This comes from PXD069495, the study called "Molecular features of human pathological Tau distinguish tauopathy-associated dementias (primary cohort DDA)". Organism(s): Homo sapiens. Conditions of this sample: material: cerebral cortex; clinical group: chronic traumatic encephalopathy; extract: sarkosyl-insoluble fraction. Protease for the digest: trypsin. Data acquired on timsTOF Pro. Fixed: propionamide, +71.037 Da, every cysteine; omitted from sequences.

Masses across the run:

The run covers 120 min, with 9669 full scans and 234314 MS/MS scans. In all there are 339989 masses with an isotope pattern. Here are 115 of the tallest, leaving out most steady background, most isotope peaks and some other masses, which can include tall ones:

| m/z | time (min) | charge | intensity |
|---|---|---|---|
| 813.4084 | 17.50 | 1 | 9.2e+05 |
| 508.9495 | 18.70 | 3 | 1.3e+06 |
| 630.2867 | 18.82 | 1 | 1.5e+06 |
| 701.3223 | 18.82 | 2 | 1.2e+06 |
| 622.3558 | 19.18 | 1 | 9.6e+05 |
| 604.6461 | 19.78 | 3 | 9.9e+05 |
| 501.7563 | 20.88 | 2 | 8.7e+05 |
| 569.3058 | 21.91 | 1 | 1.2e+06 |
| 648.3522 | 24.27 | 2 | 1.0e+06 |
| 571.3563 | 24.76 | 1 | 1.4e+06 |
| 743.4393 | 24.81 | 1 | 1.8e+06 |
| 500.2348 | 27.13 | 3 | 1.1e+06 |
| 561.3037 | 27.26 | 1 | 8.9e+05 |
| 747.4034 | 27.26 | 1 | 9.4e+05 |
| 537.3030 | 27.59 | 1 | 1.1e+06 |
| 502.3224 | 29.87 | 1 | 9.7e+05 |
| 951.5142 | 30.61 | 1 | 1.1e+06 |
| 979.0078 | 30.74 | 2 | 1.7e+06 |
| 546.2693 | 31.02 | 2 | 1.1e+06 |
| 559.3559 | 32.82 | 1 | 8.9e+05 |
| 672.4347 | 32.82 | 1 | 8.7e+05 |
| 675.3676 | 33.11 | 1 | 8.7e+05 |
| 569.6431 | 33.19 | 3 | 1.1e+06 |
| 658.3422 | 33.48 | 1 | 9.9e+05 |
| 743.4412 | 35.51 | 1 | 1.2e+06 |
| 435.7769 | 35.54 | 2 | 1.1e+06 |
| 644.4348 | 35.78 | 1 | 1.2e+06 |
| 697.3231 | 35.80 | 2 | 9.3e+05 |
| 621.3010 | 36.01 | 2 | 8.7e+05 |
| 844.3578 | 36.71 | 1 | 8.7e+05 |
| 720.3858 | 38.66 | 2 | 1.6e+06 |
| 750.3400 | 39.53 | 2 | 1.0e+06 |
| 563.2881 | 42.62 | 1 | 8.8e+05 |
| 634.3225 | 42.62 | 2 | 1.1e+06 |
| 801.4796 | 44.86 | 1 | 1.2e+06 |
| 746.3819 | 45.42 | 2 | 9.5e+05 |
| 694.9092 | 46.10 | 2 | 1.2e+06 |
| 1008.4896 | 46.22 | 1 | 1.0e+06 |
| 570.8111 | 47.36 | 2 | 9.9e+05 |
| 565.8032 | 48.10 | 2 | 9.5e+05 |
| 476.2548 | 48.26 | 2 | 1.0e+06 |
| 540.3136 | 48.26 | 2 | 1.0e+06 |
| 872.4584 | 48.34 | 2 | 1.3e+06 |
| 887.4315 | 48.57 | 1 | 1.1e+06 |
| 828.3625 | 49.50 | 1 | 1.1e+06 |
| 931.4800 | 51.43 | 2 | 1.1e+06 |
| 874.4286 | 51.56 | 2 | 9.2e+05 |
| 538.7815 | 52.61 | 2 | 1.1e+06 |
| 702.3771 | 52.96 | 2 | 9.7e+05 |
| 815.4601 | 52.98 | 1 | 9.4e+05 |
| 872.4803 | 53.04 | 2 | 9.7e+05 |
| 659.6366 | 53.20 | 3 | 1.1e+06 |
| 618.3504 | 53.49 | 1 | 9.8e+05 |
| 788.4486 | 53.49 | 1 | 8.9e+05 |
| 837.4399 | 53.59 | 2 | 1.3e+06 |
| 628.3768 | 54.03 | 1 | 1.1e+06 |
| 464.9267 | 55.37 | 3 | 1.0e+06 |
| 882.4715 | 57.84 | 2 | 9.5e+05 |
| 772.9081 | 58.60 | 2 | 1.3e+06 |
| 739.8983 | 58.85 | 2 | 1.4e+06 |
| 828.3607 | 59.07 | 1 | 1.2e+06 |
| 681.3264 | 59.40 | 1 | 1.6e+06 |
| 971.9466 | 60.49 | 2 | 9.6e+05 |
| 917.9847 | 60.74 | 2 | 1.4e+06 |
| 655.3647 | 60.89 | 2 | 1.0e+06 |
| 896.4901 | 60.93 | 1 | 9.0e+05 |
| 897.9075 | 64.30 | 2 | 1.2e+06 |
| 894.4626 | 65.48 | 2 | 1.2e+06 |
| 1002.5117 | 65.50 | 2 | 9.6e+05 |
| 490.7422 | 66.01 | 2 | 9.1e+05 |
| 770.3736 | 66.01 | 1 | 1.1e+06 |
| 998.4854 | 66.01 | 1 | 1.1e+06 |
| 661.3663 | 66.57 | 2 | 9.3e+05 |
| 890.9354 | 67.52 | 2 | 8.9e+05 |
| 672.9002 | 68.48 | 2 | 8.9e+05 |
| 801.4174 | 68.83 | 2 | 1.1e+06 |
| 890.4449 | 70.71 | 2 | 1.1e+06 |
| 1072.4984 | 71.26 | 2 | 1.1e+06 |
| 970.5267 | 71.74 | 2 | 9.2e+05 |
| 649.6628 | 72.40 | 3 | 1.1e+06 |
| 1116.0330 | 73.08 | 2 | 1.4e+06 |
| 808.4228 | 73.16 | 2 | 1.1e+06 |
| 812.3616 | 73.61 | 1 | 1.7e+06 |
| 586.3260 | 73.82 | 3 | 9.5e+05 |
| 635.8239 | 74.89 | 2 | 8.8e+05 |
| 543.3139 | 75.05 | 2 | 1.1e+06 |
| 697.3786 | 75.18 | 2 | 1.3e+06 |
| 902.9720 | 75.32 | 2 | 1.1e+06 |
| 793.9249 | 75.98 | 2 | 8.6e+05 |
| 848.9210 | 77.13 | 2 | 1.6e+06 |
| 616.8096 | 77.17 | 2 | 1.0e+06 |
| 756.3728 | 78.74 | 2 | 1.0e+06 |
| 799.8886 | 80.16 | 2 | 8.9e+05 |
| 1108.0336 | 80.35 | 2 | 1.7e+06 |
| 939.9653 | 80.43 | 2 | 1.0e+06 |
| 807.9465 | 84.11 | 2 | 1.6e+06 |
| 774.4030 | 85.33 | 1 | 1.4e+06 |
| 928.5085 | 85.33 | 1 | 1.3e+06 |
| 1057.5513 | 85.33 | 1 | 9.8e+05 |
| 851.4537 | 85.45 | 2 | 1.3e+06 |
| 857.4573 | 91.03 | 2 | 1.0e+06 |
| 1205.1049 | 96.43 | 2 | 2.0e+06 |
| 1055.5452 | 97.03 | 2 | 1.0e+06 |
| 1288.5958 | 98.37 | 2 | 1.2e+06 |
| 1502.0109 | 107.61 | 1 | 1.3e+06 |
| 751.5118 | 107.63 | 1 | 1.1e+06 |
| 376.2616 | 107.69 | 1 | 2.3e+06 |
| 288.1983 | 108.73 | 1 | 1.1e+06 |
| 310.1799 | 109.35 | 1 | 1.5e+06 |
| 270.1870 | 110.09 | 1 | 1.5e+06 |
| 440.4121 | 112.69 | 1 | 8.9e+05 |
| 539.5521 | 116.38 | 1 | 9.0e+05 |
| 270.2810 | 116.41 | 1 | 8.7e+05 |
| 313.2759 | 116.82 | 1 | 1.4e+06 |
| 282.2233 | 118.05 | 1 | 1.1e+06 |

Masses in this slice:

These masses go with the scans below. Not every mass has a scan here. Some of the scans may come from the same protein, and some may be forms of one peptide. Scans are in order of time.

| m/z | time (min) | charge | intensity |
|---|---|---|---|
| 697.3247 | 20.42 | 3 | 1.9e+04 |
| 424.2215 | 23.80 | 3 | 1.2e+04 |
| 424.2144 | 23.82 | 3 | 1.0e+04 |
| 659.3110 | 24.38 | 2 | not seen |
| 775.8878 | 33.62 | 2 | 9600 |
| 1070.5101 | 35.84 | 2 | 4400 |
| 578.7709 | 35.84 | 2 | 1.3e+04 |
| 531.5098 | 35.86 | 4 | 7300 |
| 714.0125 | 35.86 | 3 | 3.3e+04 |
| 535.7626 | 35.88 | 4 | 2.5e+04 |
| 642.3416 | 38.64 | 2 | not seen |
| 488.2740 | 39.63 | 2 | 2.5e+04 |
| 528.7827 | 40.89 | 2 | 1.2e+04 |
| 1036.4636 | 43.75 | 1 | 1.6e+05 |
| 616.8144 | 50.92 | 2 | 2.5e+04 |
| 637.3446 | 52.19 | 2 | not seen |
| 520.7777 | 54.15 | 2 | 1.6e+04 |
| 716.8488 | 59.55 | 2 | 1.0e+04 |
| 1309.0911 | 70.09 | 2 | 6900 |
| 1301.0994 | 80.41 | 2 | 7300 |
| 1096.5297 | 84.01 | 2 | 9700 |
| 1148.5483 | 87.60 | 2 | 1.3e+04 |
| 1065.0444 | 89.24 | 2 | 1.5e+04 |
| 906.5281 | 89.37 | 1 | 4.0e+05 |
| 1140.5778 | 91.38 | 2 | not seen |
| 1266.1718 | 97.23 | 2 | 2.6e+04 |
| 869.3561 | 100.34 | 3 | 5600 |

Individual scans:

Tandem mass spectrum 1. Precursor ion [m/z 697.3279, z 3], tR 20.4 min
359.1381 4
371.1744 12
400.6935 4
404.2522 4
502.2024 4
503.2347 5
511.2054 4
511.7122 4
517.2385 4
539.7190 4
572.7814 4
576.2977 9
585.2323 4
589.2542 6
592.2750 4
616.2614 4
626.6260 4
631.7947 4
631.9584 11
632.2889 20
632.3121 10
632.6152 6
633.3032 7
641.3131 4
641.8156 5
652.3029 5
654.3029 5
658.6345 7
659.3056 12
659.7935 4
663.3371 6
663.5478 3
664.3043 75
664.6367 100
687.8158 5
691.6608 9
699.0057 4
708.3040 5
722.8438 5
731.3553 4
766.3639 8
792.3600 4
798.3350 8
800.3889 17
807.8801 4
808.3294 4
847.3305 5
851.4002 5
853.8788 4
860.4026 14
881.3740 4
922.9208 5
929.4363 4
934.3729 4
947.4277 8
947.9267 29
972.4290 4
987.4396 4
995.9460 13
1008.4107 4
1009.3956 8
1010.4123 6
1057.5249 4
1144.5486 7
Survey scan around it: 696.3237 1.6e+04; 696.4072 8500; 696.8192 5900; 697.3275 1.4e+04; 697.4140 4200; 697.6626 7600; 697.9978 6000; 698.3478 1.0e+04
Matched peaks:
mz,ion
404.2522,y4
576.2977,y6
663.3371,y7
800.3889,y8
400.6935,y8^2
1057.5249,y11
1144.5486,y12
572.7814,y12^2
641.3131,y13^2
722.8438,y14^2
766.3639,y15^2
860.4026,y17^2
947.4277,y18^2
995.9460,y19^2
664.3043,y19^3
371.1744,b3
589.2542,b11^2
972.4290,b19^2
632.3121,y13-H2O^2
807.8801,y16-H2O^2
851.4002,y17-H2O^2
987.4396,y19-NH3^2
691.6608,p-NH3^3
359.1381,int(PCS)
641.8156,y13^2 isotope
664.6367,y19^3 isotope
Best candidate: VPCSTSYHSSGLHSGDGVTK (99%)

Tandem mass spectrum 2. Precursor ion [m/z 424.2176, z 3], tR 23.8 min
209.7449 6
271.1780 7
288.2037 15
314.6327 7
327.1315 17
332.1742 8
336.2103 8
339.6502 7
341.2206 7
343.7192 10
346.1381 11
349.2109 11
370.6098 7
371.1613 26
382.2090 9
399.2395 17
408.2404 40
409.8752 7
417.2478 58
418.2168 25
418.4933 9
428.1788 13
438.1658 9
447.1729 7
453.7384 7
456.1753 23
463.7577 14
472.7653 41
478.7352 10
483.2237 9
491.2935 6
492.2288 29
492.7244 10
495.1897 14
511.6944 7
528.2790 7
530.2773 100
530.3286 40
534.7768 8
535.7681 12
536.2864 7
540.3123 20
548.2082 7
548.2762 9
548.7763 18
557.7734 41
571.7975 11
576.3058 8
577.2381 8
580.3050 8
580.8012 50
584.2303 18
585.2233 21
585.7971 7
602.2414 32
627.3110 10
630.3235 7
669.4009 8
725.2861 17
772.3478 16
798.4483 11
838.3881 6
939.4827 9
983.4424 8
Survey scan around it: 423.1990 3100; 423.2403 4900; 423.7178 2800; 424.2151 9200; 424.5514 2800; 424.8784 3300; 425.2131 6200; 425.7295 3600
Matched peaks:
mz,ion
288.2037,y2
417.2478,y3
530.3286,y4
343.7192,y5^2
408.2404,y6^2
472.7653,y7^2
530.2773,y8^2
571.7975,y9^2
327.1315,b3
456.1753,b4
585.2233,b5
371.1613,b6^2
983.4424,b8
492.2288,b8^2
548.7763,b9^2
271.1780,y2-NH3
399.2395,y3-H2O
669.4009,y5-NH3
798.4483,y6-NH3
463.7577,y7-H2O^2
438.1658,b4-H2O
483.2237,b8-H2O^2
428.1788,a4
418.2168,p-H2O^3
528.2790,int(EERL)
Best candidate: QT(-h2o)DEERLELR (80%)

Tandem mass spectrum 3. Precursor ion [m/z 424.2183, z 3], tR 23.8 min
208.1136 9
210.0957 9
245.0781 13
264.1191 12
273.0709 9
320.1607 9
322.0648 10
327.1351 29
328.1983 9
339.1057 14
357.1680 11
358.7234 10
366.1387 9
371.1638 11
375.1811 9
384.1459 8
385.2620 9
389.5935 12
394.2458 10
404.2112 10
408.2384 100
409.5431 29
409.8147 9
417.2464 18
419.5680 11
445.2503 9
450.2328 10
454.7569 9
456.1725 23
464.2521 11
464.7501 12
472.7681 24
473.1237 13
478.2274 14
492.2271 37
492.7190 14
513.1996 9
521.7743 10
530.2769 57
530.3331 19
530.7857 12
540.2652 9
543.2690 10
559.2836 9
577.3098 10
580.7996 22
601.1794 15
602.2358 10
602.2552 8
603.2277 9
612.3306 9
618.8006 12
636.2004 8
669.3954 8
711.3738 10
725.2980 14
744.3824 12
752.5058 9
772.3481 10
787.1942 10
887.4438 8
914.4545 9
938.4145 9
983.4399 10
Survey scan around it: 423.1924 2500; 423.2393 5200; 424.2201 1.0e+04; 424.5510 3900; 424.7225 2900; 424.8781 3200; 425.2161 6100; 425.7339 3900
Matched peaks:
mz,ion
417.2464,y3
530.3331,y4
408.2384,y6^2
472.7681,y7^2
530.2769,y8^2
327.1351,b3
456.1725,b4
371.1638,b6^2
983.4399,b8
492.2271,b8^2
669.3954,y5-NH3
464.2521,y7-NH3^2
464.7501,y7-NH3^2 isotope
Best candidate: QT(-h2o)DEERLELR (65%)

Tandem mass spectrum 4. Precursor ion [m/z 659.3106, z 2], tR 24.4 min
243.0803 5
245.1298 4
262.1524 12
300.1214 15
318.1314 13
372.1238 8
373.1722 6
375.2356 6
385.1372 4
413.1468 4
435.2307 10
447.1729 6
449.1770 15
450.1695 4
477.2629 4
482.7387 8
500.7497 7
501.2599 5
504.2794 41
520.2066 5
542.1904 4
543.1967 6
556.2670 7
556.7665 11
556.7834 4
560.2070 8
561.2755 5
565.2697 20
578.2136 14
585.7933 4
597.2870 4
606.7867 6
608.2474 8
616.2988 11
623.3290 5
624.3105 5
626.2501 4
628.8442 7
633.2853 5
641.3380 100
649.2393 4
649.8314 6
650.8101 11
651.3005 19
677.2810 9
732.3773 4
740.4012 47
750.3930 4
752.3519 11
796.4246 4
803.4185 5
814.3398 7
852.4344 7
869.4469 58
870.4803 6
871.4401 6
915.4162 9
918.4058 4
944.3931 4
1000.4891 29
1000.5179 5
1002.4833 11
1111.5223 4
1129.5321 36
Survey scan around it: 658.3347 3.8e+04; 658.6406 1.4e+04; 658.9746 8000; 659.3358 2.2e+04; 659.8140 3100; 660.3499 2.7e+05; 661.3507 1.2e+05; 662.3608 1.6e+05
Matched peaks:
mz,ion
262.1524,y2
375.2356,y3
504.2794,y4
641.3380,y5
740.4012,y6
869.4469,y7
435.2307,y7^2
1000.4891,y8
500.7497,y8^2
1129.5321,y9
565.2697,y9^2
318.1314,b3
449.1770,b4
578.2136,b5
677.2810,b6
814.3398,b7
623.3290,y5-H2O
624.3105,y5-NH3
1111.5223,y9-H2O
556.2670,y9-H2O^2
606.7867,y10-H2O^2
300.1214,b3-H2O
560.2070,b5-H2O
Best candidate: STEMEVHELSR (99%)

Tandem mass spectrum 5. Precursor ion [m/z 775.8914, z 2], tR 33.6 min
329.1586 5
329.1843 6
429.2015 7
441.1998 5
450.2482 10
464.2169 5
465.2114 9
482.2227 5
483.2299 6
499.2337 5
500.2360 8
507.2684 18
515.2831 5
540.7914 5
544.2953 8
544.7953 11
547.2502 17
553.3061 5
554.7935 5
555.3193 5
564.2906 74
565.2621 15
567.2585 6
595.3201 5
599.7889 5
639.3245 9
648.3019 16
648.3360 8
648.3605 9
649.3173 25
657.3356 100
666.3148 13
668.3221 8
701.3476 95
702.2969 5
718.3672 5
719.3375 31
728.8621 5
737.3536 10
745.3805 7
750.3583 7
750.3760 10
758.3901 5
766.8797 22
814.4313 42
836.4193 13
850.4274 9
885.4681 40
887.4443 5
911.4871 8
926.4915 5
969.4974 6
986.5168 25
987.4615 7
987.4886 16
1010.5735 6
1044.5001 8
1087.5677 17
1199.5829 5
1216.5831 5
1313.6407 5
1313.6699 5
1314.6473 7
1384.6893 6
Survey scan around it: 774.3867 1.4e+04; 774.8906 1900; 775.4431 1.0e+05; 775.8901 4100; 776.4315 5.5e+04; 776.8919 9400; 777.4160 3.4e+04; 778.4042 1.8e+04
Matched peaks:
mz,ion
850.4274,y7
718.3672,y12^2
701.3476,b6
814.4313,b7
885.4681,b8
648.3019,y5-H2O
719.3375,y6-H2O
766.8797,p-H2O^2
Best candidate: DELNKTLAMTMQR (30%)

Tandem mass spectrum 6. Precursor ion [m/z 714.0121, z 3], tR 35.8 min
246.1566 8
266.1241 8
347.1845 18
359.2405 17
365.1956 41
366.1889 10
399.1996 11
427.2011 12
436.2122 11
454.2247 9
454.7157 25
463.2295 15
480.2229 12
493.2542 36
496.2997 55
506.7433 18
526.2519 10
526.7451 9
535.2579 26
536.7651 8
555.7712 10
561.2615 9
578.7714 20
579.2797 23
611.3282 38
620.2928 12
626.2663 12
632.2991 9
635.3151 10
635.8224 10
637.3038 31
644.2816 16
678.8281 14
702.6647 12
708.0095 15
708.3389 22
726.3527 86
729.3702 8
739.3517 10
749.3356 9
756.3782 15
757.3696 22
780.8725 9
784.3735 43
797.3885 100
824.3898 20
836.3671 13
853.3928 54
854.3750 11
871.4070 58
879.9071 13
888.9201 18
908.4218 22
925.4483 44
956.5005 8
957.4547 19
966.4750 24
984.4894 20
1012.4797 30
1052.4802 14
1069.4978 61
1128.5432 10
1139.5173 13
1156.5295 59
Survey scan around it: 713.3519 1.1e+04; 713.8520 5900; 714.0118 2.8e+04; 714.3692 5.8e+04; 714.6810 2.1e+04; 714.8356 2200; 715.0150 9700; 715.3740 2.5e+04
Matched peaks:
mz,ion
246.1566,y2
359.2405,y3
496.2997,y4
611.3282,y5
726.3527,y6
797.3885,y7
399.1996,y7^2
925.4483,y8
463.2295,y8^2
1012.4797,y9
506.7433,y9^2
1069.4978,y10
535.2579,y10^2
1156.5295,y11
578.7714,y11^2
635.3151,y12^2
678.8281,y13^2
780.8725,y15^2
824.3898,y16^2
365.1956,b3
493.2542,b4
637.3038,b6
784.3735,b7
871.4070,b8
436.2122,b8^2
984.4894,b9
1128.5432,b11
908.4218,y8-NH3
454.2247,y8-H2O^2
454.7157,y8-NH3^2
1052.4802,y10-NH3
526.2519,y10-H2O^2
526.7451,y10-NH3^2
1139.5173,y11-NH3
879.9071,y17-NH3^2
347.1845,b3-H2O
853.3928,b8-H2O
854.3750,b8-NH3
427.2011,b8-H2O^2
966.4750,b9-H2O
555.7712,b11-H2O^2
756.3782,a7
956.5005,a9
708.0095,p-H2O^3
708.3389,p-NH3^3
266.1241,int(HQ)
635.8224,y12^2 isotope
Best candidate: NLHQSGFSLSGSQADDHIAR (99%)

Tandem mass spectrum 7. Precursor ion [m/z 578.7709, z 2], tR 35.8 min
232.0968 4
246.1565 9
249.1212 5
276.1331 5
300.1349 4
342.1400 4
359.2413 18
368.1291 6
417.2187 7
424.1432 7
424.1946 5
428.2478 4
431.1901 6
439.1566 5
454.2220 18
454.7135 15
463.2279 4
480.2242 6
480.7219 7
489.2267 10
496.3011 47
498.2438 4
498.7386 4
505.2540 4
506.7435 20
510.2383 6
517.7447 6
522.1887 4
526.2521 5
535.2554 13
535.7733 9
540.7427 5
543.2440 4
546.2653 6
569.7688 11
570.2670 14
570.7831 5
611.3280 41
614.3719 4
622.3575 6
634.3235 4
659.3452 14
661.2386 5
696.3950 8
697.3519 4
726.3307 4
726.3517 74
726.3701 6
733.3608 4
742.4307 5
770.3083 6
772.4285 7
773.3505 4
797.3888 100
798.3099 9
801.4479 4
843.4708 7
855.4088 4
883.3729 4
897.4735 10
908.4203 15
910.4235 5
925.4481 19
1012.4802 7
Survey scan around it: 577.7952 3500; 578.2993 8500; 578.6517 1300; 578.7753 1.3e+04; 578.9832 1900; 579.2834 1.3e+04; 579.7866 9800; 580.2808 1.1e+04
Relative to scan 6, this peptide measures about 983.49 Da lighter. Shared peaks include that scan's y5, y6, y7, y8, y8^2, y9, y9^2 and y10^2.
Matched peaks:
mz,ion
246.1565,y2
359.2413,y3
496.3011,y4
611.3280,y5
726.3517,y6
797.3888,y7
925.4481,y8
463.2279,y8^2
1012.4802,y9
506.7435,y9^2
535.2554,y10^2
232.0968,b3
431.1901,b5
661.2386,b7
798.3099,b8
908.4203,y8-NH3
454.2220,y8-H2O^2
454.7135,y8-NH3^2
526.2521,y10-H2O^2
342.1400,b4-H2O
770.3083,a8
569.7688,p-H2O^2
570.2670,p-NH3^2
439.1566,int(ADDH)
Best candidate: SGSQADDHIAR (99%)

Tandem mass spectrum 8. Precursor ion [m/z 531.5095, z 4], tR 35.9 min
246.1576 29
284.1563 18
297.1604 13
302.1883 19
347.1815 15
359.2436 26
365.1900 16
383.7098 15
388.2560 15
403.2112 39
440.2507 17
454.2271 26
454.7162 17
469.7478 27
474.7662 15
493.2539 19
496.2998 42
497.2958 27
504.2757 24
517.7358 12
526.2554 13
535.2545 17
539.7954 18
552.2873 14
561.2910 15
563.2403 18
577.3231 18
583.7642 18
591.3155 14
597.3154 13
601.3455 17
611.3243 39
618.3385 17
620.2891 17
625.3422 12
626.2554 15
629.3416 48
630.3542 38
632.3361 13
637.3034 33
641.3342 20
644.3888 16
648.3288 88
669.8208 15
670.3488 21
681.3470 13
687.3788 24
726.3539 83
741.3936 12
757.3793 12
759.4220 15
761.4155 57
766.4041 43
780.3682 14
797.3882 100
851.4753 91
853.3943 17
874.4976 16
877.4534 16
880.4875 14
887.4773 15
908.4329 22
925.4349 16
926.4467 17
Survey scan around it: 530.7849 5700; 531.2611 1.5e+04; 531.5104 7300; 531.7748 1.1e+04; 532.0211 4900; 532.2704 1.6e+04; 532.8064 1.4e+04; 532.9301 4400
Matched peaks: none made
Best candidate: no confident match

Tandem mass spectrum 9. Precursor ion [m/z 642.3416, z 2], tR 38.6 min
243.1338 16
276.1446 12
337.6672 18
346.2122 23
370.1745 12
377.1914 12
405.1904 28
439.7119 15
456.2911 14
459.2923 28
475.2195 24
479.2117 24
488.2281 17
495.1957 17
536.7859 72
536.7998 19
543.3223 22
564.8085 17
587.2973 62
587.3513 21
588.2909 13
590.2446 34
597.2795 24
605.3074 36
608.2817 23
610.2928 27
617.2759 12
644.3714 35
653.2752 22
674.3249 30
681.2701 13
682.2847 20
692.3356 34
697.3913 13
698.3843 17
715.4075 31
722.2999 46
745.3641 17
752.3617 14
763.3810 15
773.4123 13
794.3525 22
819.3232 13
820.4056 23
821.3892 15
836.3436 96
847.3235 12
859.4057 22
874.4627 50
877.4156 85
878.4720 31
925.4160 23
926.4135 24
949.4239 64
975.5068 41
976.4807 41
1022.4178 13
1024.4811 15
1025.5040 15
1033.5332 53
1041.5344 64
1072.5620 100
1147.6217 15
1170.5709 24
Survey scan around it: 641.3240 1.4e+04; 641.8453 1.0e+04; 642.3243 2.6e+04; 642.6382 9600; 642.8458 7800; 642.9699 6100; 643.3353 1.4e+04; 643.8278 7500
Matched peaks:
mz,ion
1033.5332,y9
610.2928,b6
925.4160,b8
1024.4811,b9
564.8085,y10-H2O^2
926.4135,b8 isotope
Best candidate: HLTSGNWEVIK (90%)

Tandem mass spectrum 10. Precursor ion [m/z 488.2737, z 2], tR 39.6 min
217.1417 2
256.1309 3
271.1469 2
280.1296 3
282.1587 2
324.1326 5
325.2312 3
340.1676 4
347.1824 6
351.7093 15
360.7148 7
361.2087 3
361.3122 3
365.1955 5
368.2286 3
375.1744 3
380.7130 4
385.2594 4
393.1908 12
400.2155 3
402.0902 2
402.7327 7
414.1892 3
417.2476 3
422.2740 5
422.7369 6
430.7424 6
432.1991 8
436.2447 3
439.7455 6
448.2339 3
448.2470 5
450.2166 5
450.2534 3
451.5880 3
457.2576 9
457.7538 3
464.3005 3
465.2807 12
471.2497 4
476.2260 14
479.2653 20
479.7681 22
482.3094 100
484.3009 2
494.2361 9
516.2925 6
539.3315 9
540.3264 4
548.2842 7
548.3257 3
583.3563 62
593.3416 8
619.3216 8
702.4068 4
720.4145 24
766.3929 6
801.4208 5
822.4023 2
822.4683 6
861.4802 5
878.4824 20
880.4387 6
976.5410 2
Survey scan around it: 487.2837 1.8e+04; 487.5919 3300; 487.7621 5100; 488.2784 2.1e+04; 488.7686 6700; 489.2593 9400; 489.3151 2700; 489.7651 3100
Matched peaks:
mz,ion
385.2594,y3
482.3094,y4
583.3563,y5
720.4145,y6
360.7148,y6^2
878.4824,y8
439.7455,y8^2
256.1309,b3
393.1908,b4
494.2361,b5
801.4208,b8
368.2286,y3-NH3
464.3005,y4-H2O
465.2807,y4-NH3
702.4068,y6-H2O
351.7093,y6-H2O^2
430.7424,y8-H2O^2
375.1744,b4-H2O
476.2260,b5-H2O
365.1955,a4
479.2653,p-H2O^2
479.7681,p-NH3^2
Best candidate: PGTHTPPIR (99%)

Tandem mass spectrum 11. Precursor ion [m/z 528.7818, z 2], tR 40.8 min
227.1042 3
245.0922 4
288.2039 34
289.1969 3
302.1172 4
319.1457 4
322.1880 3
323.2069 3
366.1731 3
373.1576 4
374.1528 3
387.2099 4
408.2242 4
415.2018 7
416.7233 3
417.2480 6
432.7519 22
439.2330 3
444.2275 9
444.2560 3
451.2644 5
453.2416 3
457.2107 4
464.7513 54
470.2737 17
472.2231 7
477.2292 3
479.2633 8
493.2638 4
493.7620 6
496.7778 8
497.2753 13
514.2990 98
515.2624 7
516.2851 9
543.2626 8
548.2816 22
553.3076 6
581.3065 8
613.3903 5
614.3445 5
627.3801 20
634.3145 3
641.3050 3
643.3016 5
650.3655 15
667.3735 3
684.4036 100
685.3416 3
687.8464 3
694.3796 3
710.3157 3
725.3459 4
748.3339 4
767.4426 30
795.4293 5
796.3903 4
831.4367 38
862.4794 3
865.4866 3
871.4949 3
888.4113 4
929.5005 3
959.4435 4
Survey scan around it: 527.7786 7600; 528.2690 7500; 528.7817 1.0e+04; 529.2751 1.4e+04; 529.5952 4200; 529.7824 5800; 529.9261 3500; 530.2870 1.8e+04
Matched peaks:
mz,ion
288.2039,y2
417.2480,y3
514.2990,y4
627.3801,y5
684.4036,y6
831.4367,y7
464.7513,y8^2
493.2638,y9^2
373.1576,b4
543.2626,b6
497.2753,y4-NH3
667.3735,y6-NH3
767.4426,y7-CH4SO
432.7519,y8-CH4SO^2
479.2633,b6-CH4SO
515.2624,a6
496.7778,p-CH4SO^2
227.1042,int(PE)
302.1172,int(GPM(ox))
415.2018,int(PM(ox)GL)
Best candidate: AGPM(ox)GLPEIR (99%)

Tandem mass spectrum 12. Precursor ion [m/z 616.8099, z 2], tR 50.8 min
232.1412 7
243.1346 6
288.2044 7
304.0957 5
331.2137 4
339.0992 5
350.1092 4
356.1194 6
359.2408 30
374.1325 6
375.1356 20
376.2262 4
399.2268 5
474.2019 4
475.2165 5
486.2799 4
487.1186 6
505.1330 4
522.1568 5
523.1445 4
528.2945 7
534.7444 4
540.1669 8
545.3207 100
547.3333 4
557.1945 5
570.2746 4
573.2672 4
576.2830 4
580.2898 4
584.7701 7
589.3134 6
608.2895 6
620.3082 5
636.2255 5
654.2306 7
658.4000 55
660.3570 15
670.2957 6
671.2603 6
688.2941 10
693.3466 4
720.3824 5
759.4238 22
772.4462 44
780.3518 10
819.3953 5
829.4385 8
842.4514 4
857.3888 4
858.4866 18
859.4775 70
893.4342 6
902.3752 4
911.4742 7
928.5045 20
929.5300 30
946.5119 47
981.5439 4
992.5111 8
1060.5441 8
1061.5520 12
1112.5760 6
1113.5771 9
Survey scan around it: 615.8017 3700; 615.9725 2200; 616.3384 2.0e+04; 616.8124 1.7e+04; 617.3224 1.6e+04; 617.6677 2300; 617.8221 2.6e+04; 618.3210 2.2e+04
Matched peaks:
mz,ion
589.3134,y5
660.3570,y6
759.4238,y7
858.4866,y8
929.5300,y9
304.0957,b2
375.1356,b3
474.2019,b4
573.2672,b5
Best candidate: CEAVVADVLDK (99%)

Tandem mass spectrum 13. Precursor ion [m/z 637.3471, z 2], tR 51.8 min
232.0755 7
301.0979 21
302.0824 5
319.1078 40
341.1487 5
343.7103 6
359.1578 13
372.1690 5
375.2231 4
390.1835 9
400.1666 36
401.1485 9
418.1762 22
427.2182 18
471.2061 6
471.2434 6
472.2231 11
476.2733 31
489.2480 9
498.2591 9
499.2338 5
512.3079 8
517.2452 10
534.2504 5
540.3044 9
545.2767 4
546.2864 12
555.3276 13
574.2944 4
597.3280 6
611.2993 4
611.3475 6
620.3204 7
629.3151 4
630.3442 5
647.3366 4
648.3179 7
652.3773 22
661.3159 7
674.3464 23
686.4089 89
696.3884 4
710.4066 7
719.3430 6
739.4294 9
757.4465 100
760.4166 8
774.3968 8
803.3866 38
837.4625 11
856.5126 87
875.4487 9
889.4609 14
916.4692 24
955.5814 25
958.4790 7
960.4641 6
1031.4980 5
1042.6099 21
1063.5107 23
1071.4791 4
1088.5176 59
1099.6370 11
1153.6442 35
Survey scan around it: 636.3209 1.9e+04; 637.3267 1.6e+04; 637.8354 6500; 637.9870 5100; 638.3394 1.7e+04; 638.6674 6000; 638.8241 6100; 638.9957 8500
Matched peaks:
mz,ion
375.2231,y3
476.2733,y4
686.4089,y6
343.7103,y6^2
757.4465,y7
856.5126,y8
955.5814,y9
1042.6099,y10
1099.6370,y11
232.0755,b2
319.1078,b3
418.1762,b4
517.2452,b5
739.4294,y7-H2O
301.0979,b3-H2O
400.1666,b4-H2O
499.2338,b5-H2O
390.1835,a4
489.2480,a5
427.2182,int(PITD)
540.3044,int(PITDL)
Best candidate: CGSVVAPITDLK (99%)
Looks chimeric with: SVGDIEQELER, charge 2, m/z 637.82; its peaks: b4 359.1578, y4 546.2864, y5 674.3464, y6 803.3866, y7 916.4692, y8 1031.4980, y9 1088.5176

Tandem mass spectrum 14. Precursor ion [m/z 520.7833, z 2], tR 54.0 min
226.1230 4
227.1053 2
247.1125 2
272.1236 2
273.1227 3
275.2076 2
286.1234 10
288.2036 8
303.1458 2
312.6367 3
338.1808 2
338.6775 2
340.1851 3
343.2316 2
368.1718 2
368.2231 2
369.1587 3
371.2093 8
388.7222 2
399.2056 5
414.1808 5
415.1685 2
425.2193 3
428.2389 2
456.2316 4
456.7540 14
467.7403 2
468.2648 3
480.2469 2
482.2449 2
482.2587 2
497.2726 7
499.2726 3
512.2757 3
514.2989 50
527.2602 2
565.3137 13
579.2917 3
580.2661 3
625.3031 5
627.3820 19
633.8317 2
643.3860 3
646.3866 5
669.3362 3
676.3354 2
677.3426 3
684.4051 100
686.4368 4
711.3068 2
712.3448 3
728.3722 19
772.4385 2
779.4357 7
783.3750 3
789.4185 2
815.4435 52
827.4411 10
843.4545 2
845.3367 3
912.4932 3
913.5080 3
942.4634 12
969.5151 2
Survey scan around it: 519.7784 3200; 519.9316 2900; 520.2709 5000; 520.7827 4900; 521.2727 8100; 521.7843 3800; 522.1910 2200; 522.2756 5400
Against scan 11, the neutral mass is about 16.00 Da lighter. Recurring here: that scan's y2, y4, y5 and y6. Shifted by that mass, divided by the ion's charge: scan 11's b6 to 527.2602, y7 to 815.4435, y8^2 to 456.7540.
Matched peaks:
mz,ion
288.2036,y2
514.2989,y4
627.3820,y5
684.4051,y6
815.4435,y7
912.4932,y8
456.7540,y8^2
969.5151,y9
414.1808,b5
527.2602,b6
497.2726,y4-NH3
499.2726,a6
286.1234,int(GPM)
340.1851,int(LPE)
399.2056,int(PMGL)
625.3031,int(PMGLPE)
Best candidate: AGPMGLPEIR (99%)
Looks chimeric with: VDVYGFVSR, charge 2, m/z 521.28; its peaks: y5 565.3137, y6 728.3722, y7 827.4411, y8 942.4634

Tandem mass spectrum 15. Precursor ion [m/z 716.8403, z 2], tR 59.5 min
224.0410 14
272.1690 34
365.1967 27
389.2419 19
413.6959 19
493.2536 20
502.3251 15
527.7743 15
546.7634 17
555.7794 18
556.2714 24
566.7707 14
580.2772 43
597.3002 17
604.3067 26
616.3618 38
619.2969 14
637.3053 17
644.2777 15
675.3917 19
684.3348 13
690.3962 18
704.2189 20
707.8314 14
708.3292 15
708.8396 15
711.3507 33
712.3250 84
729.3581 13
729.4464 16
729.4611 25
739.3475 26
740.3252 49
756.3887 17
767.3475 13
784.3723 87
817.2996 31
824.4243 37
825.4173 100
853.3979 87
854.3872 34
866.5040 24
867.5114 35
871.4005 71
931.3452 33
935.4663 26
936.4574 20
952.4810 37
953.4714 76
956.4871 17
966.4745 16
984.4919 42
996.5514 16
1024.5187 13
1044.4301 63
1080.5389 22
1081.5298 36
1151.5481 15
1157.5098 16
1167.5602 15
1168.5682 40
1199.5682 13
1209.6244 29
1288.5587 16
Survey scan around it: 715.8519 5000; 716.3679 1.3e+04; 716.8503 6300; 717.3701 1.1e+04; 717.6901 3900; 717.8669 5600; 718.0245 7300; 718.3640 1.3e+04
Compared with scan 6, the neutral mass is about 707.35 Da lighter. The peaks in common include that scan's b3, b4, b6, b7, b8 and b9.
Matched peaks:
mz,ion
853.3979,y9
365.1967,b3
493.2536,b4
580.2772,b5
637.3053,b6
784.3723,b7
871.4005,b8
984.4919,b9
619.2969,b6-H2O
767.3475,b7-NH3
854.3872,b8-NH3
966.4745,b9-H2O
555.7794,b11-H2O^2
556.2714,b11-NH3^2
707.8314,p-H2O^2
708.3292,p-NH3^2
Best candidate: NLHQSGFSLSGSQA (99%)

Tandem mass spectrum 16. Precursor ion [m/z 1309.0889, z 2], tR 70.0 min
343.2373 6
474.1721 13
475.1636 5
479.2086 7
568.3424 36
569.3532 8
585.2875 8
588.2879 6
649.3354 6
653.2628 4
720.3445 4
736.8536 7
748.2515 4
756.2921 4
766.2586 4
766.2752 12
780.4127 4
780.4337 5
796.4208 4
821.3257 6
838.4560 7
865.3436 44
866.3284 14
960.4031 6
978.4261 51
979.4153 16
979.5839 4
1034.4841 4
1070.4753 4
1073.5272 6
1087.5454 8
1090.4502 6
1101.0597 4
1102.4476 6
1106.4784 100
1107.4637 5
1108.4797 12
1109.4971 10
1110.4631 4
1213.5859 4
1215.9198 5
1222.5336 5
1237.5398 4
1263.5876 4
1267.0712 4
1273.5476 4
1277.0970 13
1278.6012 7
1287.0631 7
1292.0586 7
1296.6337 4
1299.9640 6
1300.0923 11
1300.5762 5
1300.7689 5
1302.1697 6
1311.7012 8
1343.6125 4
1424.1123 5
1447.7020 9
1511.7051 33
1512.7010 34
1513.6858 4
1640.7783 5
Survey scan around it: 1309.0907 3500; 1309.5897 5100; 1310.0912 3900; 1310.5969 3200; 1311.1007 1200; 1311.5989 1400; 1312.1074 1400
Matched peaks:
mz,ion
343.2373,y3
568.3424,y6
780.4337,y8
1511.7051,y15
474.1721,b4
766.2752,b6
865.3436,b7
978.4261,b8
1106.4784,b9
748.2515,b6-H2O
960.4031,b8-H2O
1273.5476,b11-NH3
1277.0970,p-CH4SO^2
1300.0923,p-H2O^2
1300.5762,p-NH3^2
1512.7010,y15 isotope
Best candidate: DPCSYEVLQPSDIM(ox)DGPDPGAPVK (90%)

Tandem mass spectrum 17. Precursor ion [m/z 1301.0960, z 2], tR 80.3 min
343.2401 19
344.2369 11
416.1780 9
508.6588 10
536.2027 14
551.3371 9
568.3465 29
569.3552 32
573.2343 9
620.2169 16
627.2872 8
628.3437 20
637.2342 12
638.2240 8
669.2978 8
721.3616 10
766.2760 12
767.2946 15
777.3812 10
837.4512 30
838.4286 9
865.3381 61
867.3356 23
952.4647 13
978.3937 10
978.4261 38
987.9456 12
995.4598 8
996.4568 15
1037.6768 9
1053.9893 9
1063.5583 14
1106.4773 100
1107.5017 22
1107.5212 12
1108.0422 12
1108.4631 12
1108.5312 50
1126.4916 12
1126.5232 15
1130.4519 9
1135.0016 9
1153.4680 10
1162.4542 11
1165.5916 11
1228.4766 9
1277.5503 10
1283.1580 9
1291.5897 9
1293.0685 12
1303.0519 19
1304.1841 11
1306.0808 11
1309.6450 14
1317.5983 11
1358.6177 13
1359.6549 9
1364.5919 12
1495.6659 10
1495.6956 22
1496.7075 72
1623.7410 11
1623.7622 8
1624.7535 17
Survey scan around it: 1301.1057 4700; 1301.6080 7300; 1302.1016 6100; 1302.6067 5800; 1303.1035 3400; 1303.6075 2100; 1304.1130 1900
Relative to scan 16, the neutral mass is about 15.99 Da lighter. Recurring here: scan 16's b6, b7, b8, b9, y3 and y6. Moved by the same mass: that scan's y15 to 1495.6956.
Matched peaks:
mz,ion
343.2401,y3
568.3465,y6
837.4512,y9
952.4647,y10
1495.6956,y15
1623.7622,y16
1108.0422,y21^2
637.2342,b5
766.2760,b6
865.3381,b7
978.4261,b8
1106.4773,b9
Best candidate: DPCSYEVLQPSDIMDGPDPGAPVK (90%)

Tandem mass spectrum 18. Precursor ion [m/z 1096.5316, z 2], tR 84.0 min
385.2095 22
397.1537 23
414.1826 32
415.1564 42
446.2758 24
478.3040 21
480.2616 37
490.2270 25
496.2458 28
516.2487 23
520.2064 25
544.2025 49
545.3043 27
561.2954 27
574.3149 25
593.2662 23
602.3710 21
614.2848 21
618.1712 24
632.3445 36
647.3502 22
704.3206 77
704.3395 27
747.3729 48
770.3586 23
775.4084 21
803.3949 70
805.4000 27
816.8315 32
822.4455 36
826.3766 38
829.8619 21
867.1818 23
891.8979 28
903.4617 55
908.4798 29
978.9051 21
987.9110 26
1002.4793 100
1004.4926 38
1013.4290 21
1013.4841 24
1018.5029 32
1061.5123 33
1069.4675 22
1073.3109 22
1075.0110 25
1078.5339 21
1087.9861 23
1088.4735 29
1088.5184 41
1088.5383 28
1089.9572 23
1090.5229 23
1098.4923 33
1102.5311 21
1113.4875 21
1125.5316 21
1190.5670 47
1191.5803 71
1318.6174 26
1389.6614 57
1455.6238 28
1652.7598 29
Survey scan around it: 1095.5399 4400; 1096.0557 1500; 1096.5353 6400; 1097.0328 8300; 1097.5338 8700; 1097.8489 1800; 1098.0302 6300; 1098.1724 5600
Matched peaks:
mz,ion
446.2758,y3
561.2954,y4
632.3445,y5
747.3729,y6
903.4617,y8
1018.5029,y9
1190.5670,y11
1318.6174,y12
1389.6614,y13
490.2270,b5
704.3206,b7
803.3949,b8
1002.4793,b10
385.2095,int(DVVA)
Best candidate: APTGYDVVAQTADGVDADLWK (99%)

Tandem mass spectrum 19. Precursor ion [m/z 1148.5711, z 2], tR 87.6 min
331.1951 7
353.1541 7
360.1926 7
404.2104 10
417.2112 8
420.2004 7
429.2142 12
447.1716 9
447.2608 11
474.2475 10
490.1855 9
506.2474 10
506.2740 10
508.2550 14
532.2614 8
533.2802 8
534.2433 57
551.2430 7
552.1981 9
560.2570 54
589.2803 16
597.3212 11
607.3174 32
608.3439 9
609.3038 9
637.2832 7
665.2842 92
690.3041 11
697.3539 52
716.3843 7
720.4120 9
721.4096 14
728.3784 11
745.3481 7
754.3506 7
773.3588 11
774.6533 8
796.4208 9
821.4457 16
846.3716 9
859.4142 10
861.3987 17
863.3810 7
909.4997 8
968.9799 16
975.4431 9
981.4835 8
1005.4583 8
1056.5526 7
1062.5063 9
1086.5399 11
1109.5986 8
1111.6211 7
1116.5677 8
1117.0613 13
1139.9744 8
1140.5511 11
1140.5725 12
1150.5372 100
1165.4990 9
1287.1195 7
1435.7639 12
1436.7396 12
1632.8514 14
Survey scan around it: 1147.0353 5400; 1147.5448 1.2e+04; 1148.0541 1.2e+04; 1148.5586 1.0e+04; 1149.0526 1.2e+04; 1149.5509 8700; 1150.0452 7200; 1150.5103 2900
Matched peaks:
mz,ion
447.2608,y4
697.3539,y6
796.4208,y7
909.4997,y8
1109.5986,y10
1435.7639,y14
968.9799,y18^2
360.1926,b3
534.2433,b4
665.2842,b5
861.3987,b7
975.4431,b9
506.2474,a4
637.2832,a5
1116.5677,p-CH4SO^2
1117.0613,p-CH4SO^2 isotope
Best candidate: VM(ox)ICMPVGGPDLSLVSYTAQK (98%)

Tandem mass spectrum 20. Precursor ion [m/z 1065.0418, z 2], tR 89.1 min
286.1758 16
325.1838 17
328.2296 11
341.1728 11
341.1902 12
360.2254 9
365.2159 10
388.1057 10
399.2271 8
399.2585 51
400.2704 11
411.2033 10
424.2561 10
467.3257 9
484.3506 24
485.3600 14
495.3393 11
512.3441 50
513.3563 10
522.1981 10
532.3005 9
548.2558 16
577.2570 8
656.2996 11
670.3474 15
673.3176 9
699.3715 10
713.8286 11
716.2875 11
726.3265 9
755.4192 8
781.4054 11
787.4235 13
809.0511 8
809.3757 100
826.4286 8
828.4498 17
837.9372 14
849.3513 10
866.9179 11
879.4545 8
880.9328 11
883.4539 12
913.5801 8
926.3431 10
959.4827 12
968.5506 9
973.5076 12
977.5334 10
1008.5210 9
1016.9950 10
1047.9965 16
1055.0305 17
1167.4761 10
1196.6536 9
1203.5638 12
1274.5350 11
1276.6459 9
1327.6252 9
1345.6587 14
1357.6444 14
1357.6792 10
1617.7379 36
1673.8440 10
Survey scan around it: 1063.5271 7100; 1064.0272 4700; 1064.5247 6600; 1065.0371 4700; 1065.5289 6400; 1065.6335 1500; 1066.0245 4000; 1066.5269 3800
Matched peaks:
mz,ion
849.3513,y7
1617.7379,y15
809.3757,y15^2
286.1758,b3
399.2585,b4
512.3441,b5
484.3506,a5
Best candidate: ATLLLPPTLMAASSEDDIDR (60%)

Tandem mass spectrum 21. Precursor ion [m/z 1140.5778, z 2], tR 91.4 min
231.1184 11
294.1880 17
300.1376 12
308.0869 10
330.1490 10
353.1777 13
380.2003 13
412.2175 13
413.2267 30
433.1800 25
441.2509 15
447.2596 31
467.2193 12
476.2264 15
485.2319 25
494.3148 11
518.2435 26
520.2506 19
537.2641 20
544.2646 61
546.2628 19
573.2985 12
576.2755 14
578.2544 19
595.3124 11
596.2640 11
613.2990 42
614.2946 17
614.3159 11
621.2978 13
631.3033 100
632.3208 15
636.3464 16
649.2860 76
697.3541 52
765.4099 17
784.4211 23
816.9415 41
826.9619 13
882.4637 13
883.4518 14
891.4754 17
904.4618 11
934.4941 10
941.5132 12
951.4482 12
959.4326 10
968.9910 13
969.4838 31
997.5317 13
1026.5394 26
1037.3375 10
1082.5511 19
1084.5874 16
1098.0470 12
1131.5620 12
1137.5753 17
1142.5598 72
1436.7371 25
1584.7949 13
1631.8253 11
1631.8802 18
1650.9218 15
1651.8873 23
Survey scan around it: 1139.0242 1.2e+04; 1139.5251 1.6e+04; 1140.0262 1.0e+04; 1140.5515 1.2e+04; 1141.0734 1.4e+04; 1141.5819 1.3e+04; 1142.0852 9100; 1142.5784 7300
Relative to scan 19, the neutral mass is about 15.99 Da lighter. The peaks in common include scan 19's y4, y6 and y18^2. Moved by the same mass: scan 19's b4 to 518.2435, b5 to 649.2860.
Matched peaks:
mz,ion
447.2596,y4
697.3541,y6
1631.8802,y16
968.9910,y18^2
231.1184,b2
518.2435,b4
649.2860,b5
959.4326,b9
1082.5511,y20-NH3^2
621.2978,a5
1131.5620,p-H2O^2
Best candidate: VMICMPVGGPDLSLVSYTAQK (90%)

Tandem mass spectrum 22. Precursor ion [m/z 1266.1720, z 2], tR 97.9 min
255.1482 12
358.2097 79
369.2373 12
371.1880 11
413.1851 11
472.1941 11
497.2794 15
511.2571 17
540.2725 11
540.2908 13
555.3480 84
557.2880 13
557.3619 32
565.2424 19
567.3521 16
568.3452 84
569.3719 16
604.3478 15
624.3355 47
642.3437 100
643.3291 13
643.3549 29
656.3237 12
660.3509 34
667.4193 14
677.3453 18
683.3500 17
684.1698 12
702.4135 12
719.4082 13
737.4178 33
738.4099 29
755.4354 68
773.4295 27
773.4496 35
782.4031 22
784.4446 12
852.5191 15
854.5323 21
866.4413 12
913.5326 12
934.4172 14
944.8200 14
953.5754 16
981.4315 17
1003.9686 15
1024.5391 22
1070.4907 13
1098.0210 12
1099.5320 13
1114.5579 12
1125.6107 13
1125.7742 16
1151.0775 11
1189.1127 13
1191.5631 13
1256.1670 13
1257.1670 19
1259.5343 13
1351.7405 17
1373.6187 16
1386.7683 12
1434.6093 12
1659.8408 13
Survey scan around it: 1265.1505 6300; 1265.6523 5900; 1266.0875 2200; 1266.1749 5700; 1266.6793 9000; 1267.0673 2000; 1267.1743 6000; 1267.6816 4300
Matched peaks:
mz,ion
358.2097,y3
568.3452,y5
667.4193,y6
1024.5391,y9
1351.7405,y12
660.3509,b7
773.4496,b8
642.3437,b7-H2O
755.4354,b8-H2O
1257.1670,p-H2O^2
Best candidate: TSVLSTALPYFDLVNQDVPIPNK (90%)

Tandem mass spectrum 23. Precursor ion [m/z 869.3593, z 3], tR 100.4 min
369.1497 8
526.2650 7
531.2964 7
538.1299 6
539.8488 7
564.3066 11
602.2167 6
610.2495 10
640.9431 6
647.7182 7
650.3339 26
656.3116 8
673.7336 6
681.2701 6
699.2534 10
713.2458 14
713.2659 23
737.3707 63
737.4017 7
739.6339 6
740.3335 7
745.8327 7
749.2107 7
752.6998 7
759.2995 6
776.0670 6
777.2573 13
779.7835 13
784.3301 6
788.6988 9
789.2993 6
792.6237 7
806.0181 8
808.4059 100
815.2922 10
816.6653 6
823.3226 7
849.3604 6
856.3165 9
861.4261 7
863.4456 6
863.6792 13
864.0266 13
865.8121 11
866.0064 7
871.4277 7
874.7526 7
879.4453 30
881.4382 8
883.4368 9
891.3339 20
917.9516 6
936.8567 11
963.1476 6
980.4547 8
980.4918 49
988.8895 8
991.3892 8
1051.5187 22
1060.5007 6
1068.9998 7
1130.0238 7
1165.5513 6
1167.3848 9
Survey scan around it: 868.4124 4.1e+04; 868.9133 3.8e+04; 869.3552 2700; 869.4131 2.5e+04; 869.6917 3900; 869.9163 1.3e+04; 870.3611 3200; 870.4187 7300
Matched peaks: none made
Best candidate: unknown

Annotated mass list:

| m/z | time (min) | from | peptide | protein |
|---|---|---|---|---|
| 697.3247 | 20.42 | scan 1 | VPCSTSYHSSGLHSGDGVTK | PHACTR1 |
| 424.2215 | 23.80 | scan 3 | QT(-h2o)DEERLELR (uncertain) | PHACTR1, if the peptide is right |
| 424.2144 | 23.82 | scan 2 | QT(-h2o)DEERLELR (uncertain) | PHACTR1, if the peptide is right |
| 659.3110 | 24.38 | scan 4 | STEMEVHELSR | PHACTR1 |
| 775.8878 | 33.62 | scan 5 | DELNKTLAMTMQR (only a guess) | PHACTR1, if the peptide is right |
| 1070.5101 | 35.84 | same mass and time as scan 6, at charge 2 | NLHQSGFSLSGSQADDHIAR | DPYSL4 |
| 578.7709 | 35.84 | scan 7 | SGSQADDHIAR | DPYSL4 |
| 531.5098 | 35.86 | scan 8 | unlabelled | - |
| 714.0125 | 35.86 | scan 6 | NLHQSGFSLSGSQADDHIAR | DPYSL4 |
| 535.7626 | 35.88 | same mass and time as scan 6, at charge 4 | NLHQSGFSLSGSQADDHIAR | DPYSL4 |
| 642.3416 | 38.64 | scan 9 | HLTSGNWEVIK | DPP10 |
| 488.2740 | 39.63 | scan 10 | PGTHTPPIR | PHACTR1 |
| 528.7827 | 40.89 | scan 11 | AGPM(ox)GLPEIR | PHACTR1 |
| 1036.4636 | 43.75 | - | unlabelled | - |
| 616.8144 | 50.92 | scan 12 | CEAVVADVLDK | HSD17B4 |
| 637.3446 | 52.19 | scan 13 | CGSVVAPITDLK | DPP10 |
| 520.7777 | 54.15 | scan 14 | AGPMGLPEIR | PHACTR1 |
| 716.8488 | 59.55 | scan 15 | NLHQSGFSLSGSQA | DPYSL4 |
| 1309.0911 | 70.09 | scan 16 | DPCSYEVLQPSDIM(ox)DGPDPGAPVK | PHACTR1 |
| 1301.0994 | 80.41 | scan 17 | DPCSYEVLQPSDIMDGPDPGAPVK | PHACTR1 |
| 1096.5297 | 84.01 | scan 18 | APTGYDVVAQTADGVDADLWK | MVB12B |
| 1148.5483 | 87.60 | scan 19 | VM(ox)ICMPVGGPDLSLVSYTAQK | PHACTR1 |
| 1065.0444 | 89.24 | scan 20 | ATLLLPPTLMAASSEDDIDR (uncertain) | PHACTR1, if the peptide is right |
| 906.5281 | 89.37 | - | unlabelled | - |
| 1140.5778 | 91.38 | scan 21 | VMICMPVGGPDLSLVSYTAQK | PHACTR1 |
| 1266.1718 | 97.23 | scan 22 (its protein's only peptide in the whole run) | TSVLSTALPYFDLVNQDVPIPNK | MOXD1 (rests on one peptide) |
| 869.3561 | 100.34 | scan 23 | unlabelled | - |

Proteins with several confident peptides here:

- Scans 1, 4, 10, 11, 14, 16, 17, 19 and 21: 6 peptides of Phosphatase and actin regulator 1 (PHACTR1, Q9C0D0). These scans cover residues 100-108, 205-228, 245-265, 334-363 and 562-572 of its 580 residues. Scans 2, 3, 5 and 20 may belong here too.
- Scans 6, 7 and 15: 3 peptides of Dihydropyrimidinase-related protein 4 (DPYSL4, O14531). These scans cover residues 533-552 of its 572 residues.
- Scans 9 and 13: 2 peptides of Inactive dipeptidyl peptidase 10 (DPP10, Q8N608). These scans cover residues 417-427 and 670-681 of its 796 residues.